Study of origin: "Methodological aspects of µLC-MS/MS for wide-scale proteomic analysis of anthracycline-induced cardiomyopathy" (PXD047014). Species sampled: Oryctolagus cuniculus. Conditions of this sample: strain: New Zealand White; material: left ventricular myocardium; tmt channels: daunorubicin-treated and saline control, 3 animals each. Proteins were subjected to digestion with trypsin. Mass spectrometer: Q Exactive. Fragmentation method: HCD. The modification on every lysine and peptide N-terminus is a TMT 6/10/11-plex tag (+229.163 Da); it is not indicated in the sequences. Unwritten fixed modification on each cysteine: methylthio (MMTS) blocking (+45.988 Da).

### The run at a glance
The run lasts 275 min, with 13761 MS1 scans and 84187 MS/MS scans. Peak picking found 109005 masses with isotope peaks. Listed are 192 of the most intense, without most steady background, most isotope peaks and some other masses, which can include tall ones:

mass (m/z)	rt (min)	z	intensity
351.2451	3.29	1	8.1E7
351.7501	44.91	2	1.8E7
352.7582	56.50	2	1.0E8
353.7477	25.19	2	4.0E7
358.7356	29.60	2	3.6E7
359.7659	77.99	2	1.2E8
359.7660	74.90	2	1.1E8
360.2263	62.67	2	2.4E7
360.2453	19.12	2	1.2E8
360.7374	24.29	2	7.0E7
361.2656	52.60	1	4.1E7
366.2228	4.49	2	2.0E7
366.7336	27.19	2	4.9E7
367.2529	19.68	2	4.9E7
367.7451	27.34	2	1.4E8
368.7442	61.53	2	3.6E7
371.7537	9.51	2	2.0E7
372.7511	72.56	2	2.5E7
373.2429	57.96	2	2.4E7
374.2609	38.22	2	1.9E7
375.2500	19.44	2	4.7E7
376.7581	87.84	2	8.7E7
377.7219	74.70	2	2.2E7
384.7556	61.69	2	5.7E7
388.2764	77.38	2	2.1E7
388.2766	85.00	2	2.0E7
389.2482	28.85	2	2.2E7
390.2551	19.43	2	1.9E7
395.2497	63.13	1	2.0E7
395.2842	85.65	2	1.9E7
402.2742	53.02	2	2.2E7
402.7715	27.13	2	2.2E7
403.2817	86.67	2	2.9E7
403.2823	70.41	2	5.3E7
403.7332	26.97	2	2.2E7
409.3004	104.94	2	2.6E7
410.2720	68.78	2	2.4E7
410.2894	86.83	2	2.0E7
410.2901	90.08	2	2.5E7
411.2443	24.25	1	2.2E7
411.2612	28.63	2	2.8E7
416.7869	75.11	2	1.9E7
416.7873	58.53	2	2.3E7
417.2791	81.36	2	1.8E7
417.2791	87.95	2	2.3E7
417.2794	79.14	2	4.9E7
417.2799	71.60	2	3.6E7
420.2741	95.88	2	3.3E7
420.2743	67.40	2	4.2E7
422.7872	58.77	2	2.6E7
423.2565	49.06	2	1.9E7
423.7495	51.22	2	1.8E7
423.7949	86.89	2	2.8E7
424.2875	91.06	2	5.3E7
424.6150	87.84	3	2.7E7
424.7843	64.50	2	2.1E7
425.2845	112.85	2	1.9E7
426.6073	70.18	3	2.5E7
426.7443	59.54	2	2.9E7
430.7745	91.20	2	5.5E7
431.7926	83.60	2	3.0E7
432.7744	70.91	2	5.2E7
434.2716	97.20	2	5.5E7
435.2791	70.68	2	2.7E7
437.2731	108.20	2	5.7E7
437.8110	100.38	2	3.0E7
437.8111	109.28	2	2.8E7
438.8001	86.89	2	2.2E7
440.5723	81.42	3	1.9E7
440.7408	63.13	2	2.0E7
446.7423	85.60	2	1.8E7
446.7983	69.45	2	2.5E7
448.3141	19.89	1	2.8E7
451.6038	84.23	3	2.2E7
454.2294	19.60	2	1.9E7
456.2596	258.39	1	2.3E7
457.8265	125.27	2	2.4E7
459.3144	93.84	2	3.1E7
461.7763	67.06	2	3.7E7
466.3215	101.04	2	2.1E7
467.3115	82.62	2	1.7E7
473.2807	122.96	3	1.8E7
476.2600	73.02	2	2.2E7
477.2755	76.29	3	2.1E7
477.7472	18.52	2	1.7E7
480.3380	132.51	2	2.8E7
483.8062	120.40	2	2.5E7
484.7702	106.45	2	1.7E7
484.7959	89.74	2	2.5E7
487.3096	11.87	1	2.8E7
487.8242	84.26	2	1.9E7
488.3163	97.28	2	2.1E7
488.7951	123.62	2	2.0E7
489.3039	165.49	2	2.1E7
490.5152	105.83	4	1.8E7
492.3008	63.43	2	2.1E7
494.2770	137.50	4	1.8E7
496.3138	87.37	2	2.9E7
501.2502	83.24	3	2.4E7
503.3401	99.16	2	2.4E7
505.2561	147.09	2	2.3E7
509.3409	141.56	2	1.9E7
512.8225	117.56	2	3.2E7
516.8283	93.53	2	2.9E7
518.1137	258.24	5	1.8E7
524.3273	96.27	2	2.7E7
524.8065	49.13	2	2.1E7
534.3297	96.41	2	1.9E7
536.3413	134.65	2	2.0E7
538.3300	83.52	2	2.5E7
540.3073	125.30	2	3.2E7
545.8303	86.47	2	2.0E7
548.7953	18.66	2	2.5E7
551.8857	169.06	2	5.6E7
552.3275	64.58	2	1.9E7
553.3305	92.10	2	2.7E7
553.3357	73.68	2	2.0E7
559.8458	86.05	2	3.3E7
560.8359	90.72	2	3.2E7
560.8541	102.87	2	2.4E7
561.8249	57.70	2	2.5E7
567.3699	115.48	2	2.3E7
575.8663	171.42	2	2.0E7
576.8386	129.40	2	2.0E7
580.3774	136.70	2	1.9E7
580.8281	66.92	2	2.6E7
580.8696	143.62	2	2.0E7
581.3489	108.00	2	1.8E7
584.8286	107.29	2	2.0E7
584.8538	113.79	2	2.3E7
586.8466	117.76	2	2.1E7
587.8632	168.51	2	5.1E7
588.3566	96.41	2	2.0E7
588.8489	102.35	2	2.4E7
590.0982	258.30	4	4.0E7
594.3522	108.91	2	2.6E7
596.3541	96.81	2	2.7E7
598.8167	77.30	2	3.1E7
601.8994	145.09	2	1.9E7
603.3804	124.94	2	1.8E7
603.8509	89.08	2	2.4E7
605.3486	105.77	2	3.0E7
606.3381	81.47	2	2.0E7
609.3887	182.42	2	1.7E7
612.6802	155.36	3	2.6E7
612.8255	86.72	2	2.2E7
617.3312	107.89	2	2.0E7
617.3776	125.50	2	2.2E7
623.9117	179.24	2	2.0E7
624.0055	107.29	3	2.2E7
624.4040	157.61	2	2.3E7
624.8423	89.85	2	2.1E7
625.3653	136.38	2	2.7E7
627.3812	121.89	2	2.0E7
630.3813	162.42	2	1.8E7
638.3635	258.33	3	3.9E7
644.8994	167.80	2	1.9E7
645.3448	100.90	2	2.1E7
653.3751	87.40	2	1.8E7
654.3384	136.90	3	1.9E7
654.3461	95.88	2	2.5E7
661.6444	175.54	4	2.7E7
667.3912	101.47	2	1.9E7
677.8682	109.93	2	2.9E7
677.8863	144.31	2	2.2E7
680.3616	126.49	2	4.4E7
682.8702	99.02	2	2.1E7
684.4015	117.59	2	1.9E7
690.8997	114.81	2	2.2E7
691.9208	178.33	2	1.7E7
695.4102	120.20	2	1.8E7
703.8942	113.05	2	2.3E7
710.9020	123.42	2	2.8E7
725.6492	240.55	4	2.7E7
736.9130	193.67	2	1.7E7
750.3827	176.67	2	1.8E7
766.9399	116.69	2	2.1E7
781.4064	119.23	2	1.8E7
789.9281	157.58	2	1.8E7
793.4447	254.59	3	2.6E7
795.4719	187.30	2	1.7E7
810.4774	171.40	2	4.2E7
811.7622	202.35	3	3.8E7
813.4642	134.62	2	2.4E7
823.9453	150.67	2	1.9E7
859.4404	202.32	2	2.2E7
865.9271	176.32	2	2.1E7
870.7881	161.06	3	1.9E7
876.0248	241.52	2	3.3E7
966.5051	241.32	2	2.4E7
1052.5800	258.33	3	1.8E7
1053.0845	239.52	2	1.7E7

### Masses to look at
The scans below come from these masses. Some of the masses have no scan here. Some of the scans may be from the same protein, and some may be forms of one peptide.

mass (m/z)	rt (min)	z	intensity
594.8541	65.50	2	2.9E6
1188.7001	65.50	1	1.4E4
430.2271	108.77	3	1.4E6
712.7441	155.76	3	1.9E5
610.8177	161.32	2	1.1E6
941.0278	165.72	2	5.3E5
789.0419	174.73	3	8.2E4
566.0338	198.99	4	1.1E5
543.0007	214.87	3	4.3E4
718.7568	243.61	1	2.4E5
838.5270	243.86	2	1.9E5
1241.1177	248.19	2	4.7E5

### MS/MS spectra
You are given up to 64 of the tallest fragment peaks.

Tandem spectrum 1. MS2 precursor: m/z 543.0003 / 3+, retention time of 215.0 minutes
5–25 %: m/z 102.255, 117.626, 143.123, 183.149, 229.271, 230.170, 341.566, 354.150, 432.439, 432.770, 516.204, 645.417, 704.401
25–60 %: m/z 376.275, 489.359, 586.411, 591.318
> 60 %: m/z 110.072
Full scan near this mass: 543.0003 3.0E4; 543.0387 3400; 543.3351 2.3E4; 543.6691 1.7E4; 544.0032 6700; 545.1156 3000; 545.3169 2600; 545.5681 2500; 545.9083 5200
Likeliest peptide: VICILSHPIK (confident, 99%)
Source protein: a variant or close relative of Rab GDP dissociation inhibitor (GDI1, B7NZQ6)
Assignments: H immonium (110.072) | intact tag (230.170) | y1 (376.275) | y2 (489.359) | y3 (586.411) | b3 (591.318) | b4 (704.401)

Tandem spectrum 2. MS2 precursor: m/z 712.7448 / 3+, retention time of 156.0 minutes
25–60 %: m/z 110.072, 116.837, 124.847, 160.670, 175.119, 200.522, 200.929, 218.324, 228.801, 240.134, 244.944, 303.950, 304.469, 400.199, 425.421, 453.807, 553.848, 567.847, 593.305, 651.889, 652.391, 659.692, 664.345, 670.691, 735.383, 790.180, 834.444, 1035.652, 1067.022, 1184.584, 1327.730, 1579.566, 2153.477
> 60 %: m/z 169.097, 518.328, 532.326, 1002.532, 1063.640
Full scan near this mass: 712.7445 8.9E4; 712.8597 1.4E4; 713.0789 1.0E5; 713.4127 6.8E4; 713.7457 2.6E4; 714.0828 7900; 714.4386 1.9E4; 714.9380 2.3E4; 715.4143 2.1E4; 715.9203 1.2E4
Likeliest peptide: VRPLPAAEAPAVAAPAYSR (fairly confident, 90%)
Source protein: Heat shock protein beta-1 (HSPB1, G1T3V2)
Assignments: y1 (175.119) | int. PAA (240.134) | b8^2 (532.326) | b9^2 (567.847) | y5 (593.305) | b11^2 (651.889) | b11^2 iso1 (652.391) | y6 (664.345) | y7 (735.383) | y8 (834.444) | y10 (1002.532) | a8 (1035.652) | b8 (1063.640) | y12-H2O (1184.584)

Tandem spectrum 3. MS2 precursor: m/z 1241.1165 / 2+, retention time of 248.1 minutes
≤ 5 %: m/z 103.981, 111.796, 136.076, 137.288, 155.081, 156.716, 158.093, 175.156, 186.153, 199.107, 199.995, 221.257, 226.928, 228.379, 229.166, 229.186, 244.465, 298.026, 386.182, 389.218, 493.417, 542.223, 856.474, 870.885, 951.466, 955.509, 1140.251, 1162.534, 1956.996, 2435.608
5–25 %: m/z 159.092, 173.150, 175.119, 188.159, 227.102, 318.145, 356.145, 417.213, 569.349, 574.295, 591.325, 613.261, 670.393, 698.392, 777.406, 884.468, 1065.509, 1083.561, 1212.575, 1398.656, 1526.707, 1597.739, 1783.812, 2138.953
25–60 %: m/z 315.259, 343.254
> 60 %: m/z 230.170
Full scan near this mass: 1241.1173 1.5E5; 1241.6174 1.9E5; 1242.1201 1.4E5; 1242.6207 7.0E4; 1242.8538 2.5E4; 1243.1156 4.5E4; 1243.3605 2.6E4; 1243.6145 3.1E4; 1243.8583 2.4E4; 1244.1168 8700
Likeliest peptide: LPEEWAQWFGGSSWPGYVR (confident, 99%)
Source protein: Heat shock protein beta-1 (HSPB1, G1T3V2)
Assignments: Y immonium (136.076) | int. PG (155.081) | y1-NH3 (158.093) | W immonium (159.092) | y1 (175.119) | int. PE-CO (199.107) | int. PE (227.102) | intact tag (230.170) | a1 (315.259) | int. PGY (318.145) | b1 (343.254) | int. PEE (356.145) | int. WAQ (386.182) | int. PGYV (417.213) | int. PEEW (542.223) | b3 (569.349) | y5-NH3 (574.295) | y5 (591.325) | int. PEEWA (613.261) | a4 (670.393) | b4 (698.392) | y6 (777.406) | a5 (856.474) | b5 (884.468) | y8 (951.466) | b6 (955.509) | y10 (1065.509) | b7 (1083.561) | y11 (1212.575) | y12 (1398.656) | y13 (1526.707) | y14 (1597.739) | y15 (1783.812) | y18 (2138.953)

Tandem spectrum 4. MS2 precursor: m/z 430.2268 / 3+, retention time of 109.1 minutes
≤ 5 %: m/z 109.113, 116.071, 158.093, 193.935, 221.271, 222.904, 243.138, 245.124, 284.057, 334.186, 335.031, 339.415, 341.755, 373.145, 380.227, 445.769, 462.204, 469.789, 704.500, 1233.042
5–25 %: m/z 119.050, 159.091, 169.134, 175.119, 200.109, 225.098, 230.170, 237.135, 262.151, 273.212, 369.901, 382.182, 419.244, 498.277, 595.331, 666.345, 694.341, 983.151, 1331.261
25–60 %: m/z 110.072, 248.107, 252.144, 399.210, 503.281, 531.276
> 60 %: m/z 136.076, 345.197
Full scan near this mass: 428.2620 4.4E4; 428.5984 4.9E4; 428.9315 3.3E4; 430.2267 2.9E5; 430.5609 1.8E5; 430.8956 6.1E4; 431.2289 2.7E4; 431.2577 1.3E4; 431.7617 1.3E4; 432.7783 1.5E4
Likeliest peptide: DWYPVHSR (confident, 99%)
Source protein: Heat shock protein beta-1 (HSPB1, G1T3V2)
Assignments: H immonium (110.072) | Y immonium (136.076) | y1-NH3 (158.093) | W immonium (159.091) | y1 (175.119) | y3^2 (200.109) | int. HS (225.098) | intact tag (230.170) | int. VH (237.135) | y2-NH3 (245.124) | y2 (262.151) | int. PVH (334.186) | b1 (345.197) | y3-NH3 (382.182) | y3 (399.210) | y4 (498.277) | a2 (503.281) | b2 (531.276) | y5 (595.331) | a3 (666.345) | b3 (694.341)

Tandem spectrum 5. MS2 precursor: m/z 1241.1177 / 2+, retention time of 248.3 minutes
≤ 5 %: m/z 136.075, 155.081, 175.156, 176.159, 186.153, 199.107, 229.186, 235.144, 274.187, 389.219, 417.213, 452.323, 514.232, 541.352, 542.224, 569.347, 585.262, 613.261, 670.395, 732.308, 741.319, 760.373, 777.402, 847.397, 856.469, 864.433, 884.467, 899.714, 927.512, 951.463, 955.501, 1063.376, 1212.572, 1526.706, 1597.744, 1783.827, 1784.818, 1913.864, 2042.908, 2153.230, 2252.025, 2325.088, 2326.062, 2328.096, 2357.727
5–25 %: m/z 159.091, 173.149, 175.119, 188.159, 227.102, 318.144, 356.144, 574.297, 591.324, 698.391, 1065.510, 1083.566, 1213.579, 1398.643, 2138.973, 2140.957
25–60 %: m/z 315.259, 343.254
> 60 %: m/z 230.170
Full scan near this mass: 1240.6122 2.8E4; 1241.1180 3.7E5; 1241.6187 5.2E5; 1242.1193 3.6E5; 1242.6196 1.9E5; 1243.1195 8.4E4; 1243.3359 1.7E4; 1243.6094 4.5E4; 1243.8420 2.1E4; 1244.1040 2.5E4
Same precursor as scan 3 and at about the same time. The peaks in common include scan 3's y8, y10, y11, y12, y13, y14, y15 and y18.
Likeliest peptide: LPEEWAQWFGGSSWPGYVR (confident, 99%)
Source protein: Heat shock protein beta-1 (HSPB1, G1T3V2)
Assignments: Y immonium (136.075) | int. PG (155.081) | W immonium (159.091) | y1 (175.119) | int. PE-CO (199.107) | int. PE (227.102) | intact tag (230.170) | y2 (274.187) | a1 (315.259) | int. PGY (318.144) | b1 (343.254) | int. PEE (356.144) | int. PGYV (417.213) | a3 (541.352) | int. PEEW (542.224) | b3 (569.347) | y5-NH3 (574.297) | y5 (591.324) | int. PEEWA (613.261) | a4 (670.395) | b4 (698.391) | int. PEEWAQ (741.319) | y6-NH3 (760.373) | y6 (777.402) | y7-NH3 (847.397) | a5 (856.469) | y7 (864.433) | b5 (884.467) | a6 (927.512) | y8 (951.463) | b6 (955.501) | y10 (1065.510) | b7 (1083.566) | y11 (1212.572) | y11 iso1 (1213.579) | y12 (1398.643) | y13 (1526.706) | y14 (1597.744) | y15 (1783.827) | y15 iso1 (1784.818) | y18 (2138.973)

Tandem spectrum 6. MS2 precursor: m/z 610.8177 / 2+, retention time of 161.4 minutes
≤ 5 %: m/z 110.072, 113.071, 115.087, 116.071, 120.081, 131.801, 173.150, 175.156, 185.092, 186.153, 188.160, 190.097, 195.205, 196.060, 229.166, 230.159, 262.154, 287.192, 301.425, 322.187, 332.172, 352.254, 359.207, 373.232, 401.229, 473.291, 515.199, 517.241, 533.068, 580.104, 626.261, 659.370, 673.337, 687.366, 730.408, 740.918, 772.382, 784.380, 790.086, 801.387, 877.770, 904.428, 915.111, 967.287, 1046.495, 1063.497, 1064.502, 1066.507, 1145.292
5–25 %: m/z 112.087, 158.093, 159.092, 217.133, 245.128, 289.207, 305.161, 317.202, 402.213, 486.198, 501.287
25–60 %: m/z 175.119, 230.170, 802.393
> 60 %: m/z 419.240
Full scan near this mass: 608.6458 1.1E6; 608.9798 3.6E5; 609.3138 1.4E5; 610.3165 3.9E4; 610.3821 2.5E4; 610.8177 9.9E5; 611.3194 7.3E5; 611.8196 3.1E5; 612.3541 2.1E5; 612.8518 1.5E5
Likeliest peptide: SPSWDPFR (confident, 99%)
Source protein: Heat shock protein beta-1 (HSPB1, G1T3V2)
Assignments: R-NH3 immonium (112.087) | F immonium (120.081) | y1-NH3 (158.093) | W immonium (159.092) | y1 (175.119) | int. PS (185.092) | int. PF-CO (217.133) | intact tag (230.170) | int. PF (245.128) | a1 (289.207) | y2-NH3 (305.161) | b1 (317.202) | y2 (322.187) | y3-H2O (401.229) | y3-NH3 (402.213) | y3 (419.240) | a3 (473.291) | int. PSWD (486.198) | b3 (501.287) | y4-NH3 (517.241) | a4 (659.370) | b4 (687.366) | b5-H2O (784.380) | b5 (802.393) | y7 (904.428)

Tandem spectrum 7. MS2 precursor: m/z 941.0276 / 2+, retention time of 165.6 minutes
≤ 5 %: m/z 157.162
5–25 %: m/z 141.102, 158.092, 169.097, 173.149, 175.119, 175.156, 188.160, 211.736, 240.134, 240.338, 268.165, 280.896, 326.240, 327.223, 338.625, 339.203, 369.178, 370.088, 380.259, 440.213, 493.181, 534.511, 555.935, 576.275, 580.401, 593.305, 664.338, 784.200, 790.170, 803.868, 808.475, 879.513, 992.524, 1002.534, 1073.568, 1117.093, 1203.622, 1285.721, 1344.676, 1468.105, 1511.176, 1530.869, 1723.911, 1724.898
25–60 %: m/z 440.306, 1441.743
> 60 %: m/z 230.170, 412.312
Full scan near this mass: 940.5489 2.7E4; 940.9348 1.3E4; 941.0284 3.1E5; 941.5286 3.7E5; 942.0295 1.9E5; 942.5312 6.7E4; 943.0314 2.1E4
Compared with scan 2, this peptide measures about 255.17 Da lighter. Shared peaks include that scan's y1, y5, y6 and y10. Moved by the same mass: that scan's b8 to 808.475 (b6 here).
Likeliest peptide: PLPAAEAPAVAAPAYSR (confident, 99%)
Source protein: Heat shock protein beta-1 (HSPB1, G1T3V2)
Assignments: int. PA-CO (141.102) | y1-NH3 (158.092) | int. PA (169.097) | y1 (175.119) | intact tag (230.170) | int. PAA (240.134) | int. PAV (268.165) | b1 (327.223) | int. APAV (339.203) | int. PAAE (369.178) | a2 (412.312) | int. PAAEA (440.213) | b2 (440.306) | y5-NH3 (576.275) | y5 (593.305) | y6 (664.338) | b6 (808.475) | b7 (879.513) | y10 (1002.534) | y11 (1073.568) | y14 (1344.676) | y15 (1441.743)

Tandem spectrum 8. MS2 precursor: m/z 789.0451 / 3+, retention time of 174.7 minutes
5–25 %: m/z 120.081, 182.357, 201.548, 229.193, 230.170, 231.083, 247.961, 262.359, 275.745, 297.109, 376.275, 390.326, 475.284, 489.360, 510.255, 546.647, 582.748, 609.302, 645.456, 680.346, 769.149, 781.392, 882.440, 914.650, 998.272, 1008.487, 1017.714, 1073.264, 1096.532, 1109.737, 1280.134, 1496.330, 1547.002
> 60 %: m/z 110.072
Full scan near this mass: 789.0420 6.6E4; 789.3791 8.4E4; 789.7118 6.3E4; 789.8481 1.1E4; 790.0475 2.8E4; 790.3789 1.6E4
Likeliest peptide: TYDATTHFETTCDDIK (fairly confident, 90%)
Source protein: a variant or close relative of Rab GDP dissociation inhibitor (GDI1, B7NZQ6)
Assignments: H immonium (110.072) | F immonium (120.081) | intact tag (230.170) | y1 (376.275) | y2 (489.360) | b7^2 (510.255) | b3 (609.302) | b4 (680.346) | b5 (781.392) | b6 (882.440)

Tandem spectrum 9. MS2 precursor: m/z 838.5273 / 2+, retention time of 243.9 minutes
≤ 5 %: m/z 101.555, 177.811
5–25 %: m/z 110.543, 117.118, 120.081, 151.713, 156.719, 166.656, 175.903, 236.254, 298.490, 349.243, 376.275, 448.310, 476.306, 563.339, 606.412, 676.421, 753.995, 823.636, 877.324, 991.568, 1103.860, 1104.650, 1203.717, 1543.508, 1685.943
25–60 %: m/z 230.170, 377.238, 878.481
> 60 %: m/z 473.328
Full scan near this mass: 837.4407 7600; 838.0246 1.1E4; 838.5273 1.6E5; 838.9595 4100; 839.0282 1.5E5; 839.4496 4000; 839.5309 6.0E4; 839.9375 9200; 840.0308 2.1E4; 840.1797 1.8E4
Likeliest peptide: FVSISDLLVPK (confident, 99%)
Source protein: a variant or close relative of Rab GDP dissociation inhibitor (GDI1, B7NZQ6)
Assignments: F immonium (120.081) | intact tag (230.170) | a1 (349.243) | y1 (376.275) | b1 (377.238) | a2 (448.310) | y2 (473.328) | b2 (476.306) | b3 (563.339) | b4 (676.421) | b6 (878.481) | b7 (991.568) | b8 (1104.650) | b9 (1203.717)

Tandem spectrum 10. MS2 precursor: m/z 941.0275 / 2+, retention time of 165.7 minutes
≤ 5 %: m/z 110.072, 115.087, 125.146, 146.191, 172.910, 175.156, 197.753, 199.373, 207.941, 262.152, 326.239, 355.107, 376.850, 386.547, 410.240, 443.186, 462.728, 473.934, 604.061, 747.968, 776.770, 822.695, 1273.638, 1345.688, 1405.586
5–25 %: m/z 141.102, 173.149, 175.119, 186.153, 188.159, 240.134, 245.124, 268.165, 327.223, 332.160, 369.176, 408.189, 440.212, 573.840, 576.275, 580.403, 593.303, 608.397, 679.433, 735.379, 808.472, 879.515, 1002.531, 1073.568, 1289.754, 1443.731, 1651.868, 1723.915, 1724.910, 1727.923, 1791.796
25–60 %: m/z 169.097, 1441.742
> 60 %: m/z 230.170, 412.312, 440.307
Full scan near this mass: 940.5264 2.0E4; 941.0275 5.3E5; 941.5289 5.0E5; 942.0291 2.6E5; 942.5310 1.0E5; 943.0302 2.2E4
The same precursor as scan 7 and at about the same time. The peaks in common include that scan's b2, b6, b7, y1, y5, y10, y11 and y15.
Likeliest peptide: PLPAAEAPAVAAPAYSR (confident, 99%)
Source protein: Heat shock protein beta-1 (HSPB1, G1T3V2)
Assignments: int. PA-CO (141.102) | int. PA (169.097) | y1 (175.119) | intact tag (230.170) | int. PAA (240.134) | y2-NH3 (245.124) | y2 (262.152) | int. PAV (268.165) | b1 (327.223) | int. PAY (332.160) | int. PAAE (369.176) | y3-NH3 (408.189) | int. PAVAA (410.240) | a2 (412.312) | int. PAAEA (440.212) | b2 (440.307) | y5-NH3 (576.275) | a4 (580.403) | y5 (593.303) | b4 (608.397) | b5 (679.433) | y7 (735.379) | b6 (808.472) | b7 (879.515) | y10 (1002.531) | y11 (1073.568) | y15 (1441.742)

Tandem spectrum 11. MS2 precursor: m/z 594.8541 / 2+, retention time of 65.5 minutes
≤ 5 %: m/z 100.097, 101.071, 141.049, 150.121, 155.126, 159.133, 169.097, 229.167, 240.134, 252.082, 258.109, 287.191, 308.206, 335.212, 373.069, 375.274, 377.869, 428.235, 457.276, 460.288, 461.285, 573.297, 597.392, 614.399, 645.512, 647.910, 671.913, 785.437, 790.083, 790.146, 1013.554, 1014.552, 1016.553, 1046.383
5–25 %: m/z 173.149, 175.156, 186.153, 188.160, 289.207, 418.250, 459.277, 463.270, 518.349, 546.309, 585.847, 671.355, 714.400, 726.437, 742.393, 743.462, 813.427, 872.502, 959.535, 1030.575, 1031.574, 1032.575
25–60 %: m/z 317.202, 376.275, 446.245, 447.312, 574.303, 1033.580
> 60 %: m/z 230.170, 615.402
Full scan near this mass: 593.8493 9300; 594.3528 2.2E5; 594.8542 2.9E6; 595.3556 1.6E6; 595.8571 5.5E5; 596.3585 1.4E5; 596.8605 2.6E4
Likeliest peptide: SEQPAAK (confident, 99%)
Source protein: Heat shock protein beta-1 (HSPB1, G1T3V2)
Assignments: Q immonium (101.071) | int. PA (169.097) | intact tag (230.170) | int. PAA (240.134) | int. EQ (258.109) | a1 (289.207) | y4^2 (308.206) | b1 (317.202) | y1 (376.275) | a2 (418.250) | b2-H2O (428.235) | b2 (446.245) | y2 (447.312) | y3 (518.349) | a3 (546.309) | b3 (574.303) | precursor-H2O^2 (585.847) | y4-H2O (597.392) | y4 (615.402) | b4 (671.355) | a5 (714.400) | y5-NH3 (726.437) | b5 (742.393) | y5 (743.462) | a6 (785.437) | b6 (813.427) | y6 (872.502)

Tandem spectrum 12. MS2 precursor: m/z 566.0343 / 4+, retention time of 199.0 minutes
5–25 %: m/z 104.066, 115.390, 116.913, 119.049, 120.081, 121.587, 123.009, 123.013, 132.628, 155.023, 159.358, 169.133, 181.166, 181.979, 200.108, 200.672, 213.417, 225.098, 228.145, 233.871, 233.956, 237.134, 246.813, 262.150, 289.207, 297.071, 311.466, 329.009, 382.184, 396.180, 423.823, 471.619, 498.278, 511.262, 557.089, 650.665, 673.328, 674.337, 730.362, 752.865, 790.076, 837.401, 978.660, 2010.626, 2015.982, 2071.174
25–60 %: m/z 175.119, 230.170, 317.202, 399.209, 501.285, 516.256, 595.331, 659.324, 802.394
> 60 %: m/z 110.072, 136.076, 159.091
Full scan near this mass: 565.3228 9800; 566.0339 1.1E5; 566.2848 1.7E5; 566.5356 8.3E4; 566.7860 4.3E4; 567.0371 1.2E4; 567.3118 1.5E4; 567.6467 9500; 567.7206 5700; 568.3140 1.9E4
Relative to scan 4, this peptide measures about 972.45 Da heavier. Shared peaks include scan 4's y1, y2, y3, y3^2, y4 and y5.
Likeliest peptide: SPSWDPFRDWYPVHSR (confident, 99%)
Source protein: Heat shock protein beta-1 (HSPB1, G1T3V2)
Assignments: H immonium (110.072) | F immonium (120.081) | Y immonium (136.076) | W immonium (159.091) | y1 (175.119) | y3^2 (200.108) | int. HS (225.098) | intact tag (230.170) | int. VH (237.134) | y2 (262.150) | a1 (289.207) | b1 (317.202) | y3-NH3 (382.184) | y3 (399.209) | y4 (498.278) | b3 (501.285) | int. DPFR (516.256) | y5 (595.331) | b9^2 (659.324) | y10-NH3^2 (673.328) | y11^2 (730.362) | b5 (802.394)

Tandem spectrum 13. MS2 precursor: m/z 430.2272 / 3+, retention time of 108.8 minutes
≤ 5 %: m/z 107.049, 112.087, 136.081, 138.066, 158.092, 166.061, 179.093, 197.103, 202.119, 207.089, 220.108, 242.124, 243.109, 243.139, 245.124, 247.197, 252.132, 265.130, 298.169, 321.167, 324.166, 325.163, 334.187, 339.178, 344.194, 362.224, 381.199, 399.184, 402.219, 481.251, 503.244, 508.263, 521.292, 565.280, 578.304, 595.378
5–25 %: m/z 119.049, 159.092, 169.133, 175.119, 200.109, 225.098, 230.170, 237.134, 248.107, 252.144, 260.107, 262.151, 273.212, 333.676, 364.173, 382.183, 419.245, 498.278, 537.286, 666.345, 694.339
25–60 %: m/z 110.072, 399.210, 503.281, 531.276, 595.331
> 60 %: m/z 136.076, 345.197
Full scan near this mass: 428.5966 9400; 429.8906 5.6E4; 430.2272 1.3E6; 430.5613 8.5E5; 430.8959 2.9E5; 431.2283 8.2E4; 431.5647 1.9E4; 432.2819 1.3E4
Same precursor as scan 4 and at about the same time. The peaks in common include that scan's b2, b3, y1, y2, y3, y3^2, y4 and y5.
Likeliest peptide: DWYPVHSR (confident, 99%)
Source protein: Heat shock protein beta-1 (HSPB1, G1T3V2)
Assignments: H immonium (110.072) | R-NH3 immonium (112.087) | Y immonium (136.076) | y1-NH3 (158.092) | W immonium (159.092) | y1 (175.119) | int. HS-CO (197.103) | y3^2 (200.109) | int. HS-H2O (207.089) | int. HS (225.098) | intact tag (230.170) | int. VH (237.134) | y2-NH3 (245.124) | y2 (262.151) | y5^2 (298.169) | int. VHS (324.166) | int. PVH (334.187) | b1 (345.197) | y3-H2O (381.199) | y3-NH3 (382.183) | y3 (399.210) | y4-NH3 (481.251) | y4 (498.278) | a2 (503.281) | b2 (531.276) | y5-NH3 (578.304) | y5 (595.331) | a3 (666.345) | b3 (694.339)

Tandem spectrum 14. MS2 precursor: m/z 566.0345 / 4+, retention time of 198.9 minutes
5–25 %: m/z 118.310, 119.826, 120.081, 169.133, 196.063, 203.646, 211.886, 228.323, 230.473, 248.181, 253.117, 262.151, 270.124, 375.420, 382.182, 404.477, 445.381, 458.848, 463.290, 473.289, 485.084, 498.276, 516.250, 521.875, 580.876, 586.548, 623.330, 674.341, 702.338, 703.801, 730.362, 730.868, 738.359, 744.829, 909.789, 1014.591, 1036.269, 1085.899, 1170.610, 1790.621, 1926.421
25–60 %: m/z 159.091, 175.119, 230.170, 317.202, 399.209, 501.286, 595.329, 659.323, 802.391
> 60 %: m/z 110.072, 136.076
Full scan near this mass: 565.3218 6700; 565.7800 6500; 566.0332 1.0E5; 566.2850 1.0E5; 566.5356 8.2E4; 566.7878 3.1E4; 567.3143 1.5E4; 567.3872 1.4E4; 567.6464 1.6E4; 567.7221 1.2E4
Same precursor as scan 12 and at about the same time. The peaks in common include that scan's b5, b9^2, y1, y2, y3, y4, y5 and y11^2.
Likeliest peptide: SPSWDPFRDWYPVHSR (confident, 99%)
Source protein: Heat shock protein beta-1 (HSPB1, G1T3V2)
Assignments: H immonium (110.072) | F immonium (120.081) | Y immonium (136.076) | W immonium (159.091) | y1 (175.119) | intact tag (230.170) | y2 (262.151) | b1 (317.202) | y3-NH3 (382.182) | y3 (399.209) | a3 (473.289) | y4 (498.276) | b3 (501.286) | y5 (595.329) | b9^2 (659.323) | int. PFRDW (702.338) | y11^2 (730.362) | y11^2 iso1 (730.868) | b5 (802.391)

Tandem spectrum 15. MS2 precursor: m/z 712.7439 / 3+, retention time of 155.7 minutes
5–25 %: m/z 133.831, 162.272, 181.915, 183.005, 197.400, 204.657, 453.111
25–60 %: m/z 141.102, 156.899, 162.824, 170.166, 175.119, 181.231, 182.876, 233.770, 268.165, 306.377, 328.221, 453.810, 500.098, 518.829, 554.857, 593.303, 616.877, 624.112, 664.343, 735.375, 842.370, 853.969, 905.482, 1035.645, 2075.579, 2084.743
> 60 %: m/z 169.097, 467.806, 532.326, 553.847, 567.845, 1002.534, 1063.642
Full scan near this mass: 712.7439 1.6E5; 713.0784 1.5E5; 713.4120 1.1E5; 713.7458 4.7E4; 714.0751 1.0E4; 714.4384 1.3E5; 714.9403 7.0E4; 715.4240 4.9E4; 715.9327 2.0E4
The same precursor as scan 2 and at about the same time. Shared peaks include that scan's b8, b8^2, b9^2, y1, y5, y6, y7 and y10.
Likeliest peptide: VRPLPAAEAPAVAAPAYSR (fairly confident, 90%)
Source protein: Heat shock protein beta-1 (HSPB1, G1T3V2)
Assignments: y1 (175.119) | int. PAV (268.165) | b7^2 (467.806) | b8^2 (532.326) | b9^2 (567.845) | y5 (593.303) | y6 (664.343) | y7 (735.375) | y9 (905.482) | y10 (1002.534) | a8 (1035.645) | b8 (1063.642)

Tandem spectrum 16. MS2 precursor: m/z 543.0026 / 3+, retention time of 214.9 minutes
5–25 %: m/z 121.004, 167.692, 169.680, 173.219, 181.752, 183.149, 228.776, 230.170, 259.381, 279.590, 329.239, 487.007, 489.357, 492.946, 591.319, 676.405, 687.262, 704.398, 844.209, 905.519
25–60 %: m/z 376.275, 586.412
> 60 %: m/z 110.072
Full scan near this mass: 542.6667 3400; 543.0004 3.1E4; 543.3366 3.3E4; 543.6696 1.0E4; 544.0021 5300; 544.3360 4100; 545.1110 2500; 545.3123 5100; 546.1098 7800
Same precursor as scan 1 and at about the same time. Shared peaks include that scan's b3, b4, y1, y2 and y3.
Likeliest peptide: VICILSHPIK (confident, 99%)
Source protein: a variant or close relative of Rab GDP dissociation inhibitor (GDI1, B7NZQ6)
Assignments: H immonium (110.072) | intact tag (230.170) | b1 (329.239) | y1 (376.275) | y2 (489.357) | y3 (586.412) | b3 (591.319) | a4 (676.405) | b4 (704.398)

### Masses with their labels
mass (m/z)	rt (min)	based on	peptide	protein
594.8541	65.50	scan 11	SEQPAAK	HSPB1
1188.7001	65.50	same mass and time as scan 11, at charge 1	SEQPAAK	HSPB1
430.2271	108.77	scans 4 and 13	DWYPVHSR	HSPB1
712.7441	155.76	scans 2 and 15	VRPLPAAEAPAVAAPAYSR	HSPB1
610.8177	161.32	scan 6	SPSWDPFR	HSPB1
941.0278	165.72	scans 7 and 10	PLPAAEAPAVAAPAYSR	HSPB1
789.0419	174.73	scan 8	TYDATTHFETTCDDIK	a variant or close relative of GDI1
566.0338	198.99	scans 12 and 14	SPSWDPFRDWYPVHSR	HSPB1
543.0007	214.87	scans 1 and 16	VICILSHPIK	a variant or close relative of GDI1
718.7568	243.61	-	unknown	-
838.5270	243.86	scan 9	FVSISDLLVPK	a variant or close relative of GDI1
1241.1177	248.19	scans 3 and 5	LPEEWAQWFGGSSWPGYVR	HSPB1

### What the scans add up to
- Scans 1, 8, 9 and 16: 3 peptides of Rab GDP dissociation inhibitor (GDI1, B7NZQ6) or of its close relatives.
- Scans 2, 3, 4, 5, 6, 7, 10, 11, 12, 13, 14 and 15: 7 peptides of Heat shock protein beta-1 (HSPB1, G1T3V2). These scans cover residues 13-28, 39-74 and 198-204 of its 204 residues.